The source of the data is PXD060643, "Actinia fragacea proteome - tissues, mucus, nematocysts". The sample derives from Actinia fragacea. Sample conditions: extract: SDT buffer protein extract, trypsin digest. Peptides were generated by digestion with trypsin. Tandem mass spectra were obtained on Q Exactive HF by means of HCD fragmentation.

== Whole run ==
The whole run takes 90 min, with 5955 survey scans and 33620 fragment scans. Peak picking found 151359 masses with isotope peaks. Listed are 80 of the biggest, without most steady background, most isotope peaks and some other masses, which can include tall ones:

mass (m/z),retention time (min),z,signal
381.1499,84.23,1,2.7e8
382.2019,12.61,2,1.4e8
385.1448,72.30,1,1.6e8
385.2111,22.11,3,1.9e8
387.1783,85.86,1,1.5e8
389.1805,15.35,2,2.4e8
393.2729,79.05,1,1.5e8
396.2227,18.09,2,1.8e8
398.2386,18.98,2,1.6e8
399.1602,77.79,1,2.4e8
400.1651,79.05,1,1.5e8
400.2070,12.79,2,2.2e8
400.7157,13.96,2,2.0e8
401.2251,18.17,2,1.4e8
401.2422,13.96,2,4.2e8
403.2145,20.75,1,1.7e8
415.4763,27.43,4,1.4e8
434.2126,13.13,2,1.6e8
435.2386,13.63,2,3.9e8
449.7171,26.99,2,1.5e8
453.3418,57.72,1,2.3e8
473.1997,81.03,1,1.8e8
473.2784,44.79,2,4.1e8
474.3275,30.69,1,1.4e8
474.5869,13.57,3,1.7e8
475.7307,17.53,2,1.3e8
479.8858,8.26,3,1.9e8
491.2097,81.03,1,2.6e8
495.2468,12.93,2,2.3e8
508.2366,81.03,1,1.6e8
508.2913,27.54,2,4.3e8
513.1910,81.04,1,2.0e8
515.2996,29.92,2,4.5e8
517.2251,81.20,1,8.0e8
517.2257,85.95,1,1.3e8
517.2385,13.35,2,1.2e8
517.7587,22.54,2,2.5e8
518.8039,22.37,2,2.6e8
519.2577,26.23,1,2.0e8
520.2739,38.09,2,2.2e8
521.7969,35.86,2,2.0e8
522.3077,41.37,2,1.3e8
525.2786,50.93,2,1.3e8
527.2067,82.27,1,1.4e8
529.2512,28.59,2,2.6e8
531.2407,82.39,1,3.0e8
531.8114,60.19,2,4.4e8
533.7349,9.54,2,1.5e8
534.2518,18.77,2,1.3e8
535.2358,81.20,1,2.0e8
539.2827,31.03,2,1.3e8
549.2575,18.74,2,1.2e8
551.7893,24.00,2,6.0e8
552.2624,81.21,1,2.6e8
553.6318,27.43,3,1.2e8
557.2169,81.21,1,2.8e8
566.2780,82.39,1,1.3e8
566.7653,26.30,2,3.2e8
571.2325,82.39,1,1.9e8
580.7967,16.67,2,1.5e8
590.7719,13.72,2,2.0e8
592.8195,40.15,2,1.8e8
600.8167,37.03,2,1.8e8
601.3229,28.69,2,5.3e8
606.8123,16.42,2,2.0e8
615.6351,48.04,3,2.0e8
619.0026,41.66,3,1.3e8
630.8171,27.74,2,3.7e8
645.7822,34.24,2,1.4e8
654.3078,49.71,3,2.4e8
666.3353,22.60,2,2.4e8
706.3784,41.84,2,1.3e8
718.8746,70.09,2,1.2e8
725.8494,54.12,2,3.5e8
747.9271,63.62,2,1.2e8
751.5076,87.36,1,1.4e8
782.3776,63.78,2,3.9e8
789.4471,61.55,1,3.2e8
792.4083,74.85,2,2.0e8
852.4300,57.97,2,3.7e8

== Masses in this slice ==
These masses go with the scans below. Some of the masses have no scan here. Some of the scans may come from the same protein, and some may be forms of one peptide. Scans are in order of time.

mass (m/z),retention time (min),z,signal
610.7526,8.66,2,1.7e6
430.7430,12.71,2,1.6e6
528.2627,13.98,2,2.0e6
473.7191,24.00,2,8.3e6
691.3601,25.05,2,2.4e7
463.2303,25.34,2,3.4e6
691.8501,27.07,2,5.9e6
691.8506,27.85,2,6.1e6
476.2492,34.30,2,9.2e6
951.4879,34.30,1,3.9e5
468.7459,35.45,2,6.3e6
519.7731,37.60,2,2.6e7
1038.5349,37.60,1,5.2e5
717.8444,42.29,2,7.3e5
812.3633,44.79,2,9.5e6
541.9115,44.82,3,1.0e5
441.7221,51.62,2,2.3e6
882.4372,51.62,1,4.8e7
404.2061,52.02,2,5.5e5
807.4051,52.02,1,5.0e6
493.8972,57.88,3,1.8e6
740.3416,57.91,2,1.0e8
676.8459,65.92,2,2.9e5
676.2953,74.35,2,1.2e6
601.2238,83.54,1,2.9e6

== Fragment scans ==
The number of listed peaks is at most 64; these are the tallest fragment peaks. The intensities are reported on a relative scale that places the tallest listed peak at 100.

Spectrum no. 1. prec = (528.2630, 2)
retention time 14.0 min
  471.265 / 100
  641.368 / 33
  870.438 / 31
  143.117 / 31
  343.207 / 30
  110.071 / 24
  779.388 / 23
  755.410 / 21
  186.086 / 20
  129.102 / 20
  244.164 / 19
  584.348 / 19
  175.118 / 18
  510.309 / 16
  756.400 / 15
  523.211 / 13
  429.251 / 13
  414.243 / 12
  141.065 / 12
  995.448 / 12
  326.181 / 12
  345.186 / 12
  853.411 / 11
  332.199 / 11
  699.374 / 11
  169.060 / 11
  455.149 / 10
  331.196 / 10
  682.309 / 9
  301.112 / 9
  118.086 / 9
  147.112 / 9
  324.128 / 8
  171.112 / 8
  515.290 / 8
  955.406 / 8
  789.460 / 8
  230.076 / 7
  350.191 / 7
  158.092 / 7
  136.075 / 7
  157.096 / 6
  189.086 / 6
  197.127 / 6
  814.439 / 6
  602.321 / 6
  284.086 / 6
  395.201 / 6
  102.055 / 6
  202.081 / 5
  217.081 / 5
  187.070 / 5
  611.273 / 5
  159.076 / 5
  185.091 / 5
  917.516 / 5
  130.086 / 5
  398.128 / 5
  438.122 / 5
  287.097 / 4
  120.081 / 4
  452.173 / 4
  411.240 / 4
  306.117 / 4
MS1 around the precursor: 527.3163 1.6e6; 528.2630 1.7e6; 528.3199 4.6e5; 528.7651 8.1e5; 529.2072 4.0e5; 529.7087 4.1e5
Peptide: ANDNGLGAPAR (confident, 99%)
Ion assignments: 143.117: internal GL-CO, 158.092: a(2), 169.060: b(2)-NH3, 171.112: internal GL, 175.118: y(1), 186.086: b(2), 202.081: internal ND-CO, 230.076: internal ND, 284.086: b(3)-NH3, 287.097: internal DNG, 301.112: b(3), 326.181: y(3)-NH3, 343.207: y(3), 398.128: b(4)-NH3, 414.243: y(4), 455.149: b(5)-NH3, 471.265: y(5), 584.348: y(6), 641.368: y(7), 755.410: y(8), 853.411: y(9)-NH3, 870.438: y(9)

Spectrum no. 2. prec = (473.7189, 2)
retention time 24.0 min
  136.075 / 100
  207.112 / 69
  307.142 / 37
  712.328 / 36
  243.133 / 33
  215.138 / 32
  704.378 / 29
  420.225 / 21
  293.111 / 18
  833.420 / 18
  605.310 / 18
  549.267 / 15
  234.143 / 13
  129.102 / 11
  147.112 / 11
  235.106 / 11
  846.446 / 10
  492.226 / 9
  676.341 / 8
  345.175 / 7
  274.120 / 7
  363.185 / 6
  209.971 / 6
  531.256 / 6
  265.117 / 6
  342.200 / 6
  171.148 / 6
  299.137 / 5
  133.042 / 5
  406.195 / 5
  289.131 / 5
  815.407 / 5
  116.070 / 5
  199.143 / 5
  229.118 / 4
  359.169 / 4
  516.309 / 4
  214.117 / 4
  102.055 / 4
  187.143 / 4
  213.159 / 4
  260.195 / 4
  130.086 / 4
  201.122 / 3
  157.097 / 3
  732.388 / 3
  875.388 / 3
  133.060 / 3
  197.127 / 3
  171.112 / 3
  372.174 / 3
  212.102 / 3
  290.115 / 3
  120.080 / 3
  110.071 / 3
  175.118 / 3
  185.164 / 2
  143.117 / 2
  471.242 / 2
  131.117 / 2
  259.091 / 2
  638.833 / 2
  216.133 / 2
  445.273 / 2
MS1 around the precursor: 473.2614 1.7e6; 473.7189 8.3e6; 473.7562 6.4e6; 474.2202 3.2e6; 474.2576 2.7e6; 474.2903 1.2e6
Peptide: AYYEIC(+57.02)K (confident, 99%)
Ion assignments: 102.055: immonium E, 129.102: y(1)-H2O, 130.086: y(1)-NH3, 133.042: immonium C(cam), 136.075: immonium Y, 147.112: y(1), 207.112: a(2), 215.138: internal EI-CO, 235.106: b(2), 243.133: internal EI, 265.117: internal YE-CO, 274.120: internal IC(+57.02), 289.131: y(2)-H2O, 290.115: y(2)-NH3, 293.111: internal YE, 307.142: y(2), 406.195: internal YEI, 420.225: y(3), 531.256: y(4)-H2O, 549.267: y(4), 712.328: y(5), 875.388: y(6)

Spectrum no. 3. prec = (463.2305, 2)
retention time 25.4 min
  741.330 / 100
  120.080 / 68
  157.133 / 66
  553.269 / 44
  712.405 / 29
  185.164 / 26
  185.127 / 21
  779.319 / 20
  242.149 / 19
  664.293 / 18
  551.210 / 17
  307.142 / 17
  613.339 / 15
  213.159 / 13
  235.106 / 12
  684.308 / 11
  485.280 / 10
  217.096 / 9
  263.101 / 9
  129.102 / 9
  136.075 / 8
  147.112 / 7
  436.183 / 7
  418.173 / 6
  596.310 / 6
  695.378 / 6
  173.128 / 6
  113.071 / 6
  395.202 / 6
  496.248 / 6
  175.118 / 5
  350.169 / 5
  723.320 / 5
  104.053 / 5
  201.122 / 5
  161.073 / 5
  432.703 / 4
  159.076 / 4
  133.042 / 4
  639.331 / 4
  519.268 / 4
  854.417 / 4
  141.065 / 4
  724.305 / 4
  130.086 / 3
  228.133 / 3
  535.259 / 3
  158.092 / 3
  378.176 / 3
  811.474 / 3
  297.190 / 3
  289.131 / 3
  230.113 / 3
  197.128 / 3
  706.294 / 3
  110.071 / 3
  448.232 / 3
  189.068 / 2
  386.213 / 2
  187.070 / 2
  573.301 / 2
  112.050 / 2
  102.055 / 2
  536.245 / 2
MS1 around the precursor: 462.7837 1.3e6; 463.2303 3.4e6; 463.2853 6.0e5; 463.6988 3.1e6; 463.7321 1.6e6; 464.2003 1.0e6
Peptide: ALGMGTYGR (confident, 99%)
Ion assignments: 104.053: immonium M, 136.075: immonium Y, 141.065: internal GT-H2O, 157.133: a(2), 158.092: y(1)-NH3, 159.076: internal GT, 161.073: internal GM-CO, 175.118: y(1), 185.127: b(2), 189.068: internal GM, 242.149: b(3), 378.176: y(3)-NH3, 395.202: y(3), 496.248: y(4), 535.259: y(5)-H2O, 536.245: y(5)-NH3, 553.269: y(5), 684.308: y(6), 723.320: y(7)-H2O, 724.305: y(7)-NH3, 741.330: y(7), 854.417: y(8)

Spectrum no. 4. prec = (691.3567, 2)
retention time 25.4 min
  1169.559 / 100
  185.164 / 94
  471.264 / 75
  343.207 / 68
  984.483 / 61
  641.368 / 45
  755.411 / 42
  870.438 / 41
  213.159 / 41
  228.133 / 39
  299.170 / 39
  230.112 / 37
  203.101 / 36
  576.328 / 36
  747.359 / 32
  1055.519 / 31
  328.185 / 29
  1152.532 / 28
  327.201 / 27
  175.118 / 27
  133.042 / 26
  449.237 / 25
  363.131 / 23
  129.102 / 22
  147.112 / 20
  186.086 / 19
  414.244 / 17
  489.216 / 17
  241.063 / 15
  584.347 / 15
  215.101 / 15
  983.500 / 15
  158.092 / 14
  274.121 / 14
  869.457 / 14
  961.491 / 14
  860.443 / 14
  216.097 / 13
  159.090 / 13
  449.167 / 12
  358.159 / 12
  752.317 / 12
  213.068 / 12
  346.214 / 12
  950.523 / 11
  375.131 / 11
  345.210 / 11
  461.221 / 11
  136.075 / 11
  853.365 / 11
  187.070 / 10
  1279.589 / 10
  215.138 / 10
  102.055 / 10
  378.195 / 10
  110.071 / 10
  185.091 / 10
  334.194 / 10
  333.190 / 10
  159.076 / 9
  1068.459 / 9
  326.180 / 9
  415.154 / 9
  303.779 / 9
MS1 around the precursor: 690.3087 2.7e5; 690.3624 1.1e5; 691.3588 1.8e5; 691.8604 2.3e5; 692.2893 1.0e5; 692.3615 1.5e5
Relative to scan 1, the neutral mass is about 326.19 Da heavier. Shared peaks include that scan's y(1), y(3), y(4), y(5), y(6), y(7), y(8) and y(9).
Peptide: LVNANDNGLGAPAR (fairly confident, 90%)
Ion assignments: 158.092: y(1)-NH3, 175.118: y(1), 185.164: a(2), 186.086: internal NA, 213.159: b(2), 228.133: internal GLG, 299.170: internal GLGA, 326.180: y(3)-NH3, 327.201: b(3), 343.207: y(3), 414.244: y(4), 415.154: internal NAND, 471.264: y(5), 584.347: y(6), 641.368: y(7), 755.411: y(8), 870.438: y(9), 984.483: y(10), 1055.519: y(11), 1152.532: y(12)-NH3, 1169.559: y(12)

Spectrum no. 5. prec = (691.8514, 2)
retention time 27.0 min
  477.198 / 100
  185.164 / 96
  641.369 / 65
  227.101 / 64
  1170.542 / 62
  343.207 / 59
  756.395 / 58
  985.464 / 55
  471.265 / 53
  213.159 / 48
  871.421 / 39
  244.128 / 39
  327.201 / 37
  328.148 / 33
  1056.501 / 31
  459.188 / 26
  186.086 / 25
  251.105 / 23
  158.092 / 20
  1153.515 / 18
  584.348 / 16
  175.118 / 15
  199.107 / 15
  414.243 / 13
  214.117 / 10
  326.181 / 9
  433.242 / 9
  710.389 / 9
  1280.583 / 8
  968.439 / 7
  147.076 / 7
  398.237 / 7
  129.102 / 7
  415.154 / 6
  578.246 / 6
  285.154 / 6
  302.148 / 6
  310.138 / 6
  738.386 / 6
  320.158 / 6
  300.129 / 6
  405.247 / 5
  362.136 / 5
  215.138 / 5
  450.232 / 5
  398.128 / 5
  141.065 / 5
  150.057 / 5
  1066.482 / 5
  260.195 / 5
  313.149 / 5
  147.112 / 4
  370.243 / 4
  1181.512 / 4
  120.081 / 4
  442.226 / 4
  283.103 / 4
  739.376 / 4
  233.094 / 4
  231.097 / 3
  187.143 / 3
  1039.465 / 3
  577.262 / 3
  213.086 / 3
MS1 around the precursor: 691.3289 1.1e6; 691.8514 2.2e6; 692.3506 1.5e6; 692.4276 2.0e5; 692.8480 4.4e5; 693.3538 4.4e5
Against scan 4, this peptide measures about 0.99 Da heavier. Recurring here: scan 4's b(2), b(3), y(1), y(3), y(4), y(5), y(6) and y(7). Moved by the same mass: that scan's y(8) to 756.395, y(9) to 871.421, y(10) to 985.464, y(11) to 1056.501, y(12) to 1170.542.
Peptide: LVNANDN(+0.98)GLGAPAR (confident, 99%)
Ion assignments: 158.092: y(1)-NH3, 175.118: y(1), 185.164: a(2), 186.086: internal NA, 213.159: b(2), 214.117: internal VN, 285.154: internal VNA, 300.129: internal NAN, 326.181: y(3)-NH3, 327.201: b(3), 343.207: y(3), 370.243: a(4), 398.237: b(4), 414.243: y(4), 415.154: internal NAND, 471.265: y(5), 577.262: y(12)-NH3(2+), 584.348: y(6), 641.369: y(7), 739.376: y(8)-NH3, 756.395: y(8), 871.421: y(9), 968.439: y(10)-NH3, 985.464: y(10), 1039.465: y(11)-NH3, 1056.501: y(11), 1153.515: y(12)-NH3, 1170.542: y(12)

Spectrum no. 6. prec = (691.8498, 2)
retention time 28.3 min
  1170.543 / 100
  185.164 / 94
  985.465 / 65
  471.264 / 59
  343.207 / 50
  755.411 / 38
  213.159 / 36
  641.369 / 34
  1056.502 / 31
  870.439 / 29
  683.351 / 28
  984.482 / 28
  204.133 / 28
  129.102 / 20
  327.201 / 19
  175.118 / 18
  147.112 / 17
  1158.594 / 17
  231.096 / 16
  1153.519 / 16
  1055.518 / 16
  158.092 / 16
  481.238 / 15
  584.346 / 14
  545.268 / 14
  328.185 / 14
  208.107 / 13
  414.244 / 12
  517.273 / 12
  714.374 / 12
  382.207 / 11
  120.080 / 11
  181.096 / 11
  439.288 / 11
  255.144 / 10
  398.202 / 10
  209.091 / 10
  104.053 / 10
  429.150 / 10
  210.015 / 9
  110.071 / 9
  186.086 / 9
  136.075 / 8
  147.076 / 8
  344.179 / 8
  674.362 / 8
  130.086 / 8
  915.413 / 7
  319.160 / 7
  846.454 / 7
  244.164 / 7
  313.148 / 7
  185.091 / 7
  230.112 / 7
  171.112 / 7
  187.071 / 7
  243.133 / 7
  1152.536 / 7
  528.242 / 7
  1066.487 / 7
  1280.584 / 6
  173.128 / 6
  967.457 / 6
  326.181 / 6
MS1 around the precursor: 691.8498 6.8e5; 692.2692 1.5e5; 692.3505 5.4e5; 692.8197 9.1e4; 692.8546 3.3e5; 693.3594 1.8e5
The same precursor as scan 5. A modification may sit on another residue here, which would move the fragments between the two sites. The peaks in common include that scan's y(3), y(4), y(5), y(6), y(7), y(10), y(11) and y(12).
Peptide: LVNAN(+0.98)DNGLGAPAR (tentative, 55%) / LVN(+0.98)ANDNGLGAPAR (tentative, 45%)
The doubt is over which residue is modified.
Ion assignments, assuming the first: 158.092: y(1)-NH3, 171.112: internal GL, 175.118: y(1), 185.164: a(2), 186.086: internal NA, 187.071: internal AN(+0.98), 213.159: b(2), 326.181: y(3)-NH3, 327.201: b(3), 343.207: y(3), 414.244: y(4), 471.264: y(5), 584.346: y(6), 641.369: y(7), 755.411: y(8), 870.439: y(9), 967.457: y(10)-H2O, 985.465: y(10), 1056.502: y(11), 1152.536: y(12)-H2O, 1153.519: y(12)-NH3, 1170.543: y(12)

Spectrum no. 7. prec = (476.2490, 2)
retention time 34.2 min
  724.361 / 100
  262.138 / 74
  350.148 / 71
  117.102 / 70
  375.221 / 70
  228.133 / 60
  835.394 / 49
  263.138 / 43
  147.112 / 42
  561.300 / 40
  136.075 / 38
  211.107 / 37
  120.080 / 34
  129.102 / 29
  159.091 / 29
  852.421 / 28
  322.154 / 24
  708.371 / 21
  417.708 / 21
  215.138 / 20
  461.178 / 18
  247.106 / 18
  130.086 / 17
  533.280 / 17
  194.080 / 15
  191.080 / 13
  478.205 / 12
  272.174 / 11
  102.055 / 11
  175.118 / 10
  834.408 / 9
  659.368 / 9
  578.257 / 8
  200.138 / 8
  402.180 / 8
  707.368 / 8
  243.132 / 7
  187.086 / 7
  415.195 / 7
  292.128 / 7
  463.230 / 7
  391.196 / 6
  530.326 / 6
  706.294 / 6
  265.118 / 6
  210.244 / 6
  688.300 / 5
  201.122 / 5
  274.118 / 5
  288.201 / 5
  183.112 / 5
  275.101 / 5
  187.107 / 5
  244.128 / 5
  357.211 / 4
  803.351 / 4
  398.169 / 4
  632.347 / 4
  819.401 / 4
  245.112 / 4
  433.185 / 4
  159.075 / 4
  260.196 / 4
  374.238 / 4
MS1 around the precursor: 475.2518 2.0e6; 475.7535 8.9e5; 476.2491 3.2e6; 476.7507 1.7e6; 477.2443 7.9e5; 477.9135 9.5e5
Peptide: VQYWIDK (confident, 99%)
Ion assignments: 129.102: y(1)-H2O, 130.086: y(1)-NH3, 136.075: immonium Y, 147.112: y(1), 159.091: immonium W, 200.138: a(2), 211.107: b(2)-NH3, 228.133: b(2), 244.128: y(2)-H2O, 245.112: y(2)-NH3, 262.138: y(2), 292.128: internal QY, 322.154: internal YW-CO, 350.148: internal YW, 357.211: y(3)-H2O, 375.221: y(3), 391.196: b(3), 415.195: internal WID, 417.708: y(6)-H2O(2+), 463.230: internal YWI, 478.205: internal QYW, 561.300: y(4), 578.257: internal YWID, 724.361: y(5), 834.408: y(6)-H2O, 835.394: y(6)-NH3, 852.421: y(6)

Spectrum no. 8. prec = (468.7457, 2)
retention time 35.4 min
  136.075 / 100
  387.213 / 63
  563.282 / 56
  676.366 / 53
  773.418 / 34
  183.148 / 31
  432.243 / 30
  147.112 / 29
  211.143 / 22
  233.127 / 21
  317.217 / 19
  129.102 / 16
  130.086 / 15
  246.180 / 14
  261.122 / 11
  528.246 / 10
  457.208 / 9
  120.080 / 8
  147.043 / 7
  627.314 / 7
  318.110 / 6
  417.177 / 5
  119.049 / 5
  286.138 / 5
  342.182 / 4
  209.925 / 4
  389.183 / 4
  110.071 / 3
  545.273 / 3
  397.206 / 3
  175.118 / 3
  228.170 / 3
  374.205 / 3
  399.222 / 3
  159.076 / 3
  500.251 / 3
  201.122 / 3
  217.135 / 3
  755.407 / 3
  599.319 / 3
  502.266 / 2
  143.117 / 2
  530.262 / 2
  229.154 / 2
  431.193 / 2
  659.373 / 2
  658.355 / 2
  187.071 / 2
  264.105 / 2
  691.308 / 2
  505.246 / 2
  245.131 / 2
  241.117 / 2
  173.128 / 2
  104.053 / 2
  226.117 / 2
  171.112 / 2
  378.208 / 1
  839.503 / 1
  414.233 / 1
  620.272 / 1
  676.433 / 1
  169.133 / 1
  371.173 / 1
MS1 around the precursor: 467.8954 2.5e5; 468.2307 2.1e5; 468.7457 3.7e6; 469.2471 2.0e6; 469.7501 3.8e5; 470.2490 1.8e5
Peptide: YPLMN(+0.98)AVK (confident, 99%)
Ion assignments: 104.053: immonium M, 129.102: y(1)-H2O, 130.086: y(1)-NH3, 136.075: immonium Y, 143.117: internal AV-CO, 147.112: y(1), 159.076: internal N(+0.98)A-CO, 171.112: internal AV, 183.148: internal PL-CO, 187.071: internal N(+0.98)A, 211.143: internal PL, 217.135: internal LM-CO, 228.170: y(2)-H2O, 229.154: y(2)-NH3, 233.127: a(2), 245.131: internal LM, 246.180: y(2), 261.122: b(2), 286.138: internal N(+0.98)AV, 317.217: y(3), 318.110: internal MN(+0.98)A, 342.182: internal PLM, 374.205: b(3), 387.213: y(7)(2+), 414.233: y(4)-H2O, 417.177: internal MN(+0.98)AV, 431.193: internal LMN(+0.98)A, 432.243: y(4), 457.208: internal PLMN(+0.98), 505.246: b(4), 528.246: internal PLMN(+0.98)A, 563.282: y(5), 620.272: b(5), 627.314: internal PLMN(+0.98)AV, 676.366: y(6), 691.308: b(6), 773.418: y(7)

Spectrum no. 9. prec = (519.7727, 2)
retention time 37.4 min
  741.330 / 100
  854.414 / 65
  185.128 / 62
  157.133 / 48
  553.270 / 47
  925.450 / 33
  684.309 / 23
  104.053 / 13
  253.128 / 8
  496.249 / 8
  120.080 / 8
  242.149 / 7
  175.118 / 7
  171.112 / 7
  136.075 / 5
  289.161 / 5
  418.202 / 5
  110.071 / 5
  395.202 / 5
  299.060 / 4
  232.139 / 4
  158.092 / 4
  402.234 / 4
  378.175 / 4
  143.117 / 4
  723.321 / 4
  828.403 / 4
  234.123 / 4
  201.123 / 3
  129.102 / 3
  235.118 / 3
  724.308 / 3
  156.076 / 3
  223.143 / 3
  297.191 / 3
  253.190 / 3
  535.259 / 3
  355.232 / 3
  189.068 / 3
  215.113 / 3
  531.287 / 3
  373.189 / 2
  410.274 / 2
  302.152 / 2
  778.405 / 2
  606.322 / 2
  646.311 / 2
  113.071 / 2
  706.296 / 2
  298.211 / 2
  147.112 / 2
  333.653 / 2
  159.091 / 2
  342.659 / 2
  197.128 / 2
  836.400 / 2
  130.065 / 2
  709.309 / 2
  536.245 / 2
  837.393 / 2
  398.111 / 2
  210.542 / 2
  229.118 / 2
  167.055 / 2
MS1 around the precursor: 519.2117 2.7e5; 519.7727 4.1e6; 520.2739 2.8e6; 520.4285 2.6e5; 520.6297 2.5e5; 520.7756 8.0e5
Relative to scan 3, the neutral mass is about 113.08 Da heavier. Shared peaks include scan 3's y(1), y(3), y(4), y(5), y(6), y(7) and y(8). Moved by the same mass: that scan's b(2) to 298.211 (b(3) here), b(3) to 355.232 (b(4) here).
Peptide: IALGMGTYGR (confident, 99%)
Ion assignments: 104.053: immonium M, 136.075: immonium Y, 143.117: internal LG-CO, 157.133: a(2), 158.092: y(1)-NH3, 171.112: internal LG, 175.118: y(1), 185.128: b(2), 189.068: internal GM, 215.113: y(2)-NH3, 232.139: y(2), 242.149: internal ALG, 298.211: b(3), 302.152: internal LGM, 333.653: y(6)-H2O(2+), 342.659: y(6)(2+), 355.232: b(4), 373.189: internal ALGM, 378.175: y(3)-NH3, 395.202: y(3), 496.249: y(4), 535.259: y(5)-H2O, 536.245: y(5)-NH3, 553.270: y(5), 684.309: y(6), 723.321: y(7)-H2O, 724.308: y(7)-NH3, 741.330: y(7), 836.400: y(8)-H2O, 837.393: y(8)-NH3, 854.414: y(8), 925.450: y(9)

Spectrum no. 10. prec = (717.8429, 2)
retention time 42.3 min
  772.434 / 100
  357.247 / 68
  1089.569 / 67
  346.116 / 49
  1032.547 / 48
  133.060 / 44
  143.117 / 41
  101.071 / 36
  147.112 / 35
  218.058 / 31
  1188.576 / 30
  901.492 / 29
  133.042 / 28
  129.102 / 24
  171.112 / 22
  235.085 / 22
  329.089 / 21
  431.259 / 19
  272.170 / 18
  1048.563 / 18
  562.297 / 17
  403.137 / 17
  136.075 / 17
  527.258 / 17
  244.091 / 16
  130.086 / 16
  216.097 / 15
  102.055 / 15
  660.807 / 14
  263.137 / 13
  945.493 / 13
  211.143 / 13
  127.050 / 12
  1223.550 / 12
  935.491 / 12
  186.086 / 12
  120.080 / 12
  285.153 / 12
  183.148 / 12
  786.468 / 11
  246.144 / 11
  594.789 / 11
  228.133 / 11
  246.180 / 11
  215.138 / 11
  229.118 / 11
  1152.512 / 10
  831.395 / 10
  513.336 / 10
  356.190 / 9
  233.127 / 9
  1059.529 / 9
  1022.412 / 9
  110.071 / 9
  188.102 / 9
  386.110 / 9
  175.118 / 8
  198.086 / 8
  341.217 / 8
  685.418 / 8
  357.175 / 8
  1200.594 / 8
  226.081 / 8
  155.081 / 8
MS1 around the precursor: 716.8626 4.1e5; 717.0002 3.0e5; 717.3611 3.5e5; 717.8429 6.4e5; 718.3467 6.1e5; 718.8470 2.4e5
Peptide: C(+57.02)GQGPYPLMNAVK (confident, 99%)
Ion assignments: 101.071: immonium Q, 129.102: y(1)-H2O, 130.086: y(1)-NH3, 133.042: a(1), 136.075: immonium Y, 143.117: internal AV-CO, 147.112: y(1), 155.081: internal GP, 171.112: internal AV, 183.148: internal PL-CO, 186.086: internal GQ, 211.143: internal PL, 218.058: b(2), 246.180: y(2), 285.153: internal NAV, 329.089: b(3)-NH3, 346.116: b(3), 386.110: b(4)-NH3, 403.137: b(4), 431.259: y(4), 527.258: internal PLMNA, 562.297: y(5), 772.434: y(7), 935.491: y(8), 1032.547: y(9), 1089.569: y(10), 1200.594: y(11)-NH3

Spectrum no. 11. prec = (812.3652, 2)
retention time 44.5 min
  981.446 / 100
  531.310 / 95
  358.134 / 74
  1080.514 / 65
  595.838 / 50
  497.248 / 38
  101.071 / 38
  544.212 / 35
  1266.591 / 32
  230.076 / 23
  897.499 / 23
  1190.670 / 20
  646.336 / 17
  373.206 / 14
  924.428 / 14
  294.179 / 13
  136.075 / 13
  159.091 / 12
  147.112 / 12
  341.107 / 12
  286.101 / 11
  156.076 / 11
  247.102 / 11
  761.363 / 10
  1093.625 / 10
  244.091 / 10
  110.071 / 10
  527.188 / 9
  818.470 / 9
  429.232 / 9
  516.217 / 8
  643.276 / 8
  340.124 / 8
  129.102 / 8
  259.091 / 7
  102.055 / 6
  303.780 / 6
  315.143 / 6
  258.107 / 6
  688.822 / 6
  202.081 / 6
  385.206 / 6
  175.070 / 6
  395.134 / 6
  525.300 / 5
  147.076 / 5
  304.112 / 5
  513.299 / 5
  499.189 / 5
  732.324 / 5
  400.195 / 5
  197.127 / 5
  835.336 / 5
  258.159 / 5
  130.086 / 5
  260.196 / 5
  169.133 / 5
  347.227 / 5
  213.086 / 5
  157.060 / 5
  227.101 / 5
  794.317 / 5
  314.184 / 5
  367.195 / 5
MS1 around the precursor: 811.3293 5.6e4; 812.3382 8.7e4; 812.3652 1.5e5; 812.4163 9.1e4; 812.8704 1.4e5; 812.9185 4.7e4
Peptide: NDQWVGYDDPSSLK (confident, 99%)
Ion assignments: 101.071: immonium Q, 129.102: y(1)-H2O, 130.086: y(1)-NH3, 136.075: immonium Y, 147.076: internal SS-CO, 147.112: y(1), 157.060: internal SS-H2O, 159.091: immonium W, 175.070: internal SS, 202.081: a(2), 213.086: internal DP, 230.076: b(2), 244.091: internal DQ, 260.196: y(2), 315.143: internal QW, 340.124: b(3)-H2O, 341.107: b(3)-NH3, 347.227: y(3), 358.134: b(3), 385.206: internal PSSL, 513.299: y(5)-H2O, 516.217: a(4), 527.188: b(4)-NH3, 531.310: y(5), 544.212: b(4), 643.276: b(5), 646.336: y(6), 688.822: y(12)-H2O(2+), 761.363: y(7), 924.428: y(8), 981.446: y(9), 1080.514: y(10), 1266.591: y(11)

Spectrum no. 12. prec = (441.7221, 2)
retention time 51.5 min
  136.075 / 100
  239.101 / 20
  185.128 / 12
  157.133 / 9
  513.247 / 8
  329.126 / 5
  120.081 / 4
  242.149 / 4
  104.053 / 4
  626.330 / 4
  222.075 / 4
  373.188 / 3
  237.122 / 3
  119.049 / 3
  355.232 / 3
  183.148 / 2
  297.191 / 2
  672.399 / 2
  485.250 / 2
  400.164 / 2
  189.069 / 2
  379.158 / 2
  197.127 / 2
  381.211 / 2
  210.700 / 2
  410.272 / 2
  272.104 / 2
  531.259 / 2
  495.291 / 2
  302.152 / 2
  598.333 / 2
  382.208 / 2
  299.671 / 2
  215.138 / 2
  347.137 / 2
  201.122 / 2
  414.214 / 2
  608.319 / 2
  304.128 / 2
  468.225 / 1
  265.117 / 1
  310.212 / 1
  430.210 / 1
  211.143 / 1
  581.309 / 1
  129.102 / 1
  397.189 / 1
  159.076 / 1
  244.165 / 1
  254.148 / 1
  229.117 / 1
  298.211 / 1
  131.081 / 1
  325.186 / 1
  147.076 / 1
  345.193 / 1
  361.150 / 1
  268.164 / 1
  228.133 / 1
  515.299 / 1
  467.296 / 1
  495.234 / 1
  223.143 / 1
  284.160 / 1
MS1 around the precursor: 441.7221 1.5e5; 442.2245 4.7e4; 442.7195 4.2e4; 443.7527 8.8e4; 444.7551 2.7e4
Against scan 9, this peptide measures about 156.10 Da lighter. Shared peaks include that scan's b(2), b(3) and b(4). Moved by the same mass: scan 9's y(3) to 239.101 (y(2) here).
Peptide: IALGMGTYG (fairly confident, 90%)
Ion assignments: 104.053: immonium M, 131.081: internal GT-CO, 136.075: immonium Y, 157.133: a(2), 159.076: internal GT, 185.128: b(2), 189.069: internal GM, 237.122: internal TY-CO, 239.101: y(2), 242.149: internal ALG, 265.117: internal TY, 298.211: b(3), 302.152: internal LGM, 347.137: internal GMGT, 355.232: b(4), 373.188: internal ALGM, 379.158: y(4)-H2O, 626.330: b(7)-H2O

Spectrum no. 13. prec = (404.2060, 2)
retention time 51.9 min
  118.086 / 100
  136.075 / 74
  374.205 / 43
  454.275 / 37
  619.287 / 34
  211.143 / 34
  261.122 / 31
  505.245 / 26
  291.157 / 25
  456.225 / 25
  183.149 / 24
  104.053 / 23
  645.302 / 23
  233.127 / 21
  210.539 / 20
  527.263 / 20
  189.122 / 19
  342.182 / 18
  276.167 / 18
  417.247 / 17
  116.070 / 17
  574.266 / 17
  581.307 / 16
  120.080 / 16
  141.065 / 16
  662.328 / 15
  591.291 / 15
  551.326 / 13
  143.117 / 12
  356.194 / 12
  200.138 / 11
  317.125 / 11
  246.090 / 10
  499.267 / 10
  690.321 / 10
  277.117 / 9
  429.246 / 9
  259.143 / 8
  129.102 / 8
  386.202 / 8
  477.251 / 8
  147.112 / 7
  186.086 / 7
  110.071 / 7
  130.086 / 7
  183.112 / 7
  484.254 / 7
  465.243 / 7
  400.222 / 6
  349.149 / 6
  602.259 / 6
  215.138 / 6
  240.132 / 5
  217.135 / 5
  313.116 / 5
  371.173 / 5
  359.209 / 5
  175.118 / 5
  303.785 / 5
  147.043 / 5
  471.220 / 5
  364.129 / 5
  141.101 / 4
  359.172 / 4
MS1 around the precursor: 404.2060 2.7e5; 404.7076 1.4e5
Compared with scan 8, this peptide measures about 129.08 Da lighter. Shared peaks include scan 8's b(2), b(3) and b(4).
Peptide: YPLMNAV (fairly confident, 90%)
Ion assignments: 104.053: immonium M, 118.086: y(1), 136.075: immonium Y, 189.122: y(2), 233.127: a(2), 261.122: b(2), 317.125: internal MNA, 342.182: internal PLM, 356.194: b(3)-H2O, 359.172: internal LMN, 374.205: b(3), 456.225: internal PLMN, 477.251: a(4), 505.245: b(4), 527.263: internal PLMNA, 591.291: a(5), 602.259: b(5)-NH3, 619.287: b(5), 662.328: a(6), 690.321: b(6)

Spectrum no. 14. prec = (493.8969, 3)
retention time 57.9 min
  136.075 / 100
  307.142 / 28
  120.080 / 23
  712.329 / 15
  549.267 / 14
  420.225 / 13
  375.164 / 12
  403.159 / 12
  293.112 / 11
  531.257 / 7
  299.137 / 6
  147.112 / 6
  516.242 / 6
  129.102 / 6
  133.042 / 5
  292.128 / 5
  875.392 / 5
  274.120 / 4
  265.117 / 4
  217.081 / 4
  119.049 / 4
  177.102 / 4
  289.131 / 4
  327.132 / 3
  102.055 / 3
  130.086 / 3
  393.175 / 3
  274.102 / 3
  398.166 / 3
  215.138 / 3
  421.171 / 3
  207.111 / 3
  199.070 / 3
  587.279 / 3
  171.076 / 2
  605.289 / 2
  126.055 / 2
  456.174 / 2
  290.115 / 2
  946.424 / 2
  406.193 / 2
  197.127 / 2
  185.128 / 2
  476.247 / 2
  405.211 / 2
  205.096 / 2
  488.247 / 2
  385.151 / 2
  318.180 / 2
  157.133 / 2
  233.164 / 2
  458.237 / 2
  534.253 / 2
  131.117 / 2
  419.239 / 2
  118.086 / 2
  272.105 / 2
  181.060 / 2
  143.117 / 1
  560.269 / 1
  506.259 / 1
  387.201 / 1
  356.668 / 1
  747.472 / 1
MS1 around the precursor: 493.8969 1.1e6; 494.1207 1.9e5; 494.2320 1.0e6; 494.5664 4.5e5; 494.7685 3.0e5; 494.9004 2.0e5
Compared with scan 2, this peptide measures about 533.25 Da heavier. Shared peaks include that scan's y(1), y(2), y(3), y(4), y(5) and y(6).
Peptide: ESGFLAYYEIC(+57.02)K (confident, 99%)
Ion assignments: 102.055: a(1), 120.080: immonium F, 129.102: y(1)-H2O, 130.086: y(1)-NH3, 133.042: immonium C(cam), 136.075: immonium Y, 147.112: y(1), 157.133: internal LA-CO, 177.102: internal GF-CO, 185.128: internal LA, 199.070: b(2)-H2O, 205.096: internal GF, 217.081: b(2), 265.117: internal YE-CO, 274.102: b(3), 274.120: internal IC(+57.02), 289.131: y(2)-H2O, 290.115: y(2)-NH3, 292.128: internal SGF, 293.112: internal YE, 299.137: internal YY-CO, 307.142: y(2), 318.180: internal GFL, 327.132: internal YY, 356.668: y(5)(2+), 393.175: a(4), 398.166: internal AYY, 403.159: b(4)-H2O, 405.211: internal SGFL, 406.193: internal YEI, 420.225: y(3), 421.171: b(4), 456.174: internal YYE, 506.259: a(5), 516.242: b(5)-H2O, 531.257: y(4)-H2O, 534.253: b(5), 549.267: y(4), 587.279: b(6)-H2O, 605.289: b(6), 712.329: y(5), 875.392: y(6), 946.424: y(7)

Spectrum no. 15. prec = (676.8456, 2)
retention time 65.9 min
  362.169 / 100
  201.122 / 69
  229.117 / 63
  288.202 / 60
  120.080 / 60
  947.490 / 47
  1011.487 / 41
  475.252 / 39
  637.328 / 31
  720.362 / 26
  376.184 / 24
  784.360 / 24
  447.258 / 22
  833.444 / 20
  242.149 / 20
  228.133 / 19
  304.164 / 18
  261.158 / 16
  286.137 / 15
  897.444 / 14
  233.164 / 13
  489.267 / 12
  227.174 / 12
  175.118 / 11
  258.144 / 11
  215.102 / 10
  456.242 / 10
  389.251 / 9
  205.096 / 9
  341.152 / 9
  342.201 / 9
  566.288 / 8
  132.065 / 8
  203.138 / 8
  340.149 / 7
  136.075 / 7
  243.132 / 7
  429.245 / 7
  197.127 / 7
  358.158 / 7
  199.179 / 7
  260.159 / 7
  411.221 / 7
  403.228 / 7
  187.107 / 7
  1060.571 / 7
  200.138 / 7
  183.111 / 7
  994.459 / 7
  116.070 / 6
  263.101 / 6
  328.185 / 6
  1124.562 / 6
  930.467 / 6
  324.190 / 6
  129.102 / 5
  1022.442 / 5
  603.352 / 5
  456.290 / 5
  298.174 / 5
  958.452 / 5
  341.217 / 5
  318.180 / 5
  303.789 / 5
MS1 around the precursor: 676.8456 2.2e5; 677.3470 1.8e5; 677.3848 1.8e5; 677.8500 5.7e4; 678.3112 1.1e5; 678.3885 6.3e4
Peptide: DLINLM(+15.99)AYDLR (confident, 99%)
Ion assignments: 136.075: immonium Y, 175.118: y(1), 201.122: a(2), 229.117: b(2), 288.202: y(2), 324.190: b(3)-H2O, 341.217: internal LIN, 342.201: b(3), 403.228: y(3), 456.242: b(4), 566.288: y(4), 637.328: y(5), 720.362: y(6)-CH4SO, 784.360: y(6), 833.444: y(7)-CH4SO, 897.444: y(7), 947.490: y(8)-CH4SO, 994.459: y(8)-NH3, 1011.487: y(8), 1060.571: y(9)-CH4SO, 1124.562: y(9)

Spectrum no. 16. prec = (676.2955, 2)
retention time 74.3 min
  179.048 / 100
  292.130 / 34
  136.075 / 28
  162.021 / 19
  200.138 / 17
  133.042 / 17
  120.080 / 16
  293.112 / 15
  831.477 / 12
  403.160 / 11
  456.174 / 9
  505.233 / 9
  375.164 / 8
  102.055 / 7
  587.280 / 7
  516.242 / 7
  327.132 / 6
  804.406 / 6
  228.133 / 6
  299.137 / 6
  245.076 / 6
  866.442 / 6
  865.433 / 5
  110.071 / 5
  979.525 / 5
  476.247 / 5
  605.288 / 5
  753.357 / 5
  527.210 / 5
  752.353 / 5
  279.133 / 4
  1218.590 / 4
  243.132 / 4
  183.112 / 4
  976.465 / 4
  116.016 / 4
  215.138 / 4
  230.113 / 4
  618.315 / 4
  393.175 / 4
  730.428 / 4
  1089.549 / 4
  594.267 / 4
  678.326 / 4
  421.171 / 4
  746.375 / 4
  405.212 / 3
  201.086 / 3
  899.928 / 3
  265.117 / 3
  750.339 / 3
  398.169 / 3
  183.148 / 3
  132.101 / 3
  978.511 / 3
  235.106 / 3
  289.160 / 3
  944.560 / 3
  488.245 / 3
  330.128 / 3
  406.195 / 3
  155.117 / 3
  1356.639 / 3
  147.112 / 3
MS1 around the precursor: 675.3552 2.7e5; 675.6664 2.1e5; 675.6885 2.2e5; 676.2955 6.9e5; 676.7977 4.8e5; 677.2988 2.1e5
Compared with scan 14, the neutral mass is about 128.09 Da lighter. Shared peaks include that scan's b(4) and b(6). Shifted by that mass: that scan's y(2) to 179.048 (y(1) here), y(3) to 292.130 (y(2) here).
Peptide: ESGFLAYYEIC(+57.02) (leaning, 65%)
Ion assignments: 102.055: a(1), 120.080: immonium F, 133.042: immonium C(cam), 136.075: immonium Y, 179.048: y(1), 215.138: internal EI-CO, 235.106: internal AY, 243.132: internal EI, 265.117: internal YE-CO, 292.130: y(2), 293.112: internal YE, 299.137: internal YY-CO, 327.132: internal YY, 393.175: a(4), 398.169: internal AYY, 403.160: b(4)-H2O, 405.212: internal SGFL, 406.195: internal YEI, 421.171: b(4), 456.174: internal YYE, 516.242: b(5)-H2O, 527.210: internal AYYE, 587.280: b(6)-H2O, 605.288: b(6), 750.339: b(7)-H2O

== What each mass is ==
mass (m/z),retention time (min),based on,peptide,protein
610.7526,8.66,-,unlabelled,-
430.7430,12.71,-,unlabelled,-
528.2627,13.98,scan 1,ANDNGLGAPAR,Acidic mammalian chitinase-like (A0A6P8J1N3)
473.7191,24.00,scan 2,AYYEIC(+57.02)K,Acidic mammalian chitinase-like (A0A6P8J1N3)
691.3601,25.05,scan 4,LVNANDNGLGAPAR,Acidic mammalian chitinase-like (A0A6P8J1N3)
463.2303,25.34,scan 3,ALGMGTYGR,Acidic mammalian chitinase-like (A0A6P8J1N3)
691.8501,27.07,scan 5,LVNANDN(+0.98)GLGAPAR,Acidic mammalian chitinase-like (A0A6P8J1N3)
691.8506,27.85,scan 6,LVNAN(+0.98)DNGLGAPAR (site uncertain),Acidic mammalian chitinase-like (A0A6P8J1N3)
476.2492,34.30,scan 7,VQYWIDK,Acidic mammalian chitinase-like (A0A6P8J1N3)
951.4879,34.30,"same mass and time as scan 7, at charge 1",VQYWIDK,Acidic mammalian chitinase-like (A0A6P8J1N3)
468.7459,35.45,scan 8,YPLMN(+0.98)AVK,Acidic mammalian chitinase-like (A0A6P8J1N3)
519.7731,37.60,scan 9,IALGMGTYGR,Acidic mammalian chitinase-like (A0A6P8J1N3)
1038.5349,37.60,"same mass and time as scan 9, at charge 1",IALGMGTYGR,Acidic mammalian chitinase-like (A0A6P8J1N3)
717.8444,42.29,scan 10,C(+57.02)GQGPYPLMNAVK,Acidic mammalian chitinase-like (A0A6P8J1N3)
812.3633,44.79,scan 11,NDQWVGYDDPSSLK,Acidic mammalian chitinase-like (A0A6P8J1N3)
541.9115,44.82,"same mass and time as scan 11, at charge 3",NDQWVGYDDPSSLK,Acidic mammalian chitinase-like (A0A6P8J1N3)
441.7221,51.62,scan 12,IALGMGTYG,Acidic mammalian chitinase-like (A0A6P8J1N3)
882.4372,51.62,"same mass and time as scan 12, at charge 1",IALGMGTYG,Acidic mammalian chitinase-like (A0A6P8J1N3)
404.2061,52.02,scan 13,YPLMNAV,Acidic mammalian chitinase-like (A0A6P8J1N3)
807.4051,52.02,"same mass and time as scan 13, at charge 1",YPLMNAV,Acidic mammalian chitinase-like (A0A6P8J1N3)
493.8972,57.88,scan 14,ESGFLAYYEIC(+57.02)K,Acidic mammalian chitinase-like (A0A6P8J1N3)
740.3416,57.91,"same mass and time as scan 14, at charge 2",ESGFLAYYEIC(+57.02)K,Acidic mammalian chitinase-like (A0A6P8J1N3)
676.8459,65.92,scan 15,DLINLM(+15.99)AYDLR,Acidic mammalian chitinase-like (A0A6P8J1N3)
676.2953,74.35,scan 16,ESGFLAYYEIC(+57.02) (uncertain),"Acidic mammalian chitinase-like (A0A6P8J1N3), if the peptide is right"
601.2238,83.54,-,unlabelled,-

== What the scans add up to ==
- Scans 1, 2, 3, 4, 5, 6, 7, 8, 9, 10, 11, 12, 13, 14 and 15: 13 peptides of Acidic mammalian chitinase-like (LOC116307680, A0A6P8J1N3, Actinia tenebrosa). These scans cover residues 208-218, 245-251, 258-267, 271-284, 295-306, 327-340 and 370-382 of its 453 residues. Scan 16 may belong here too.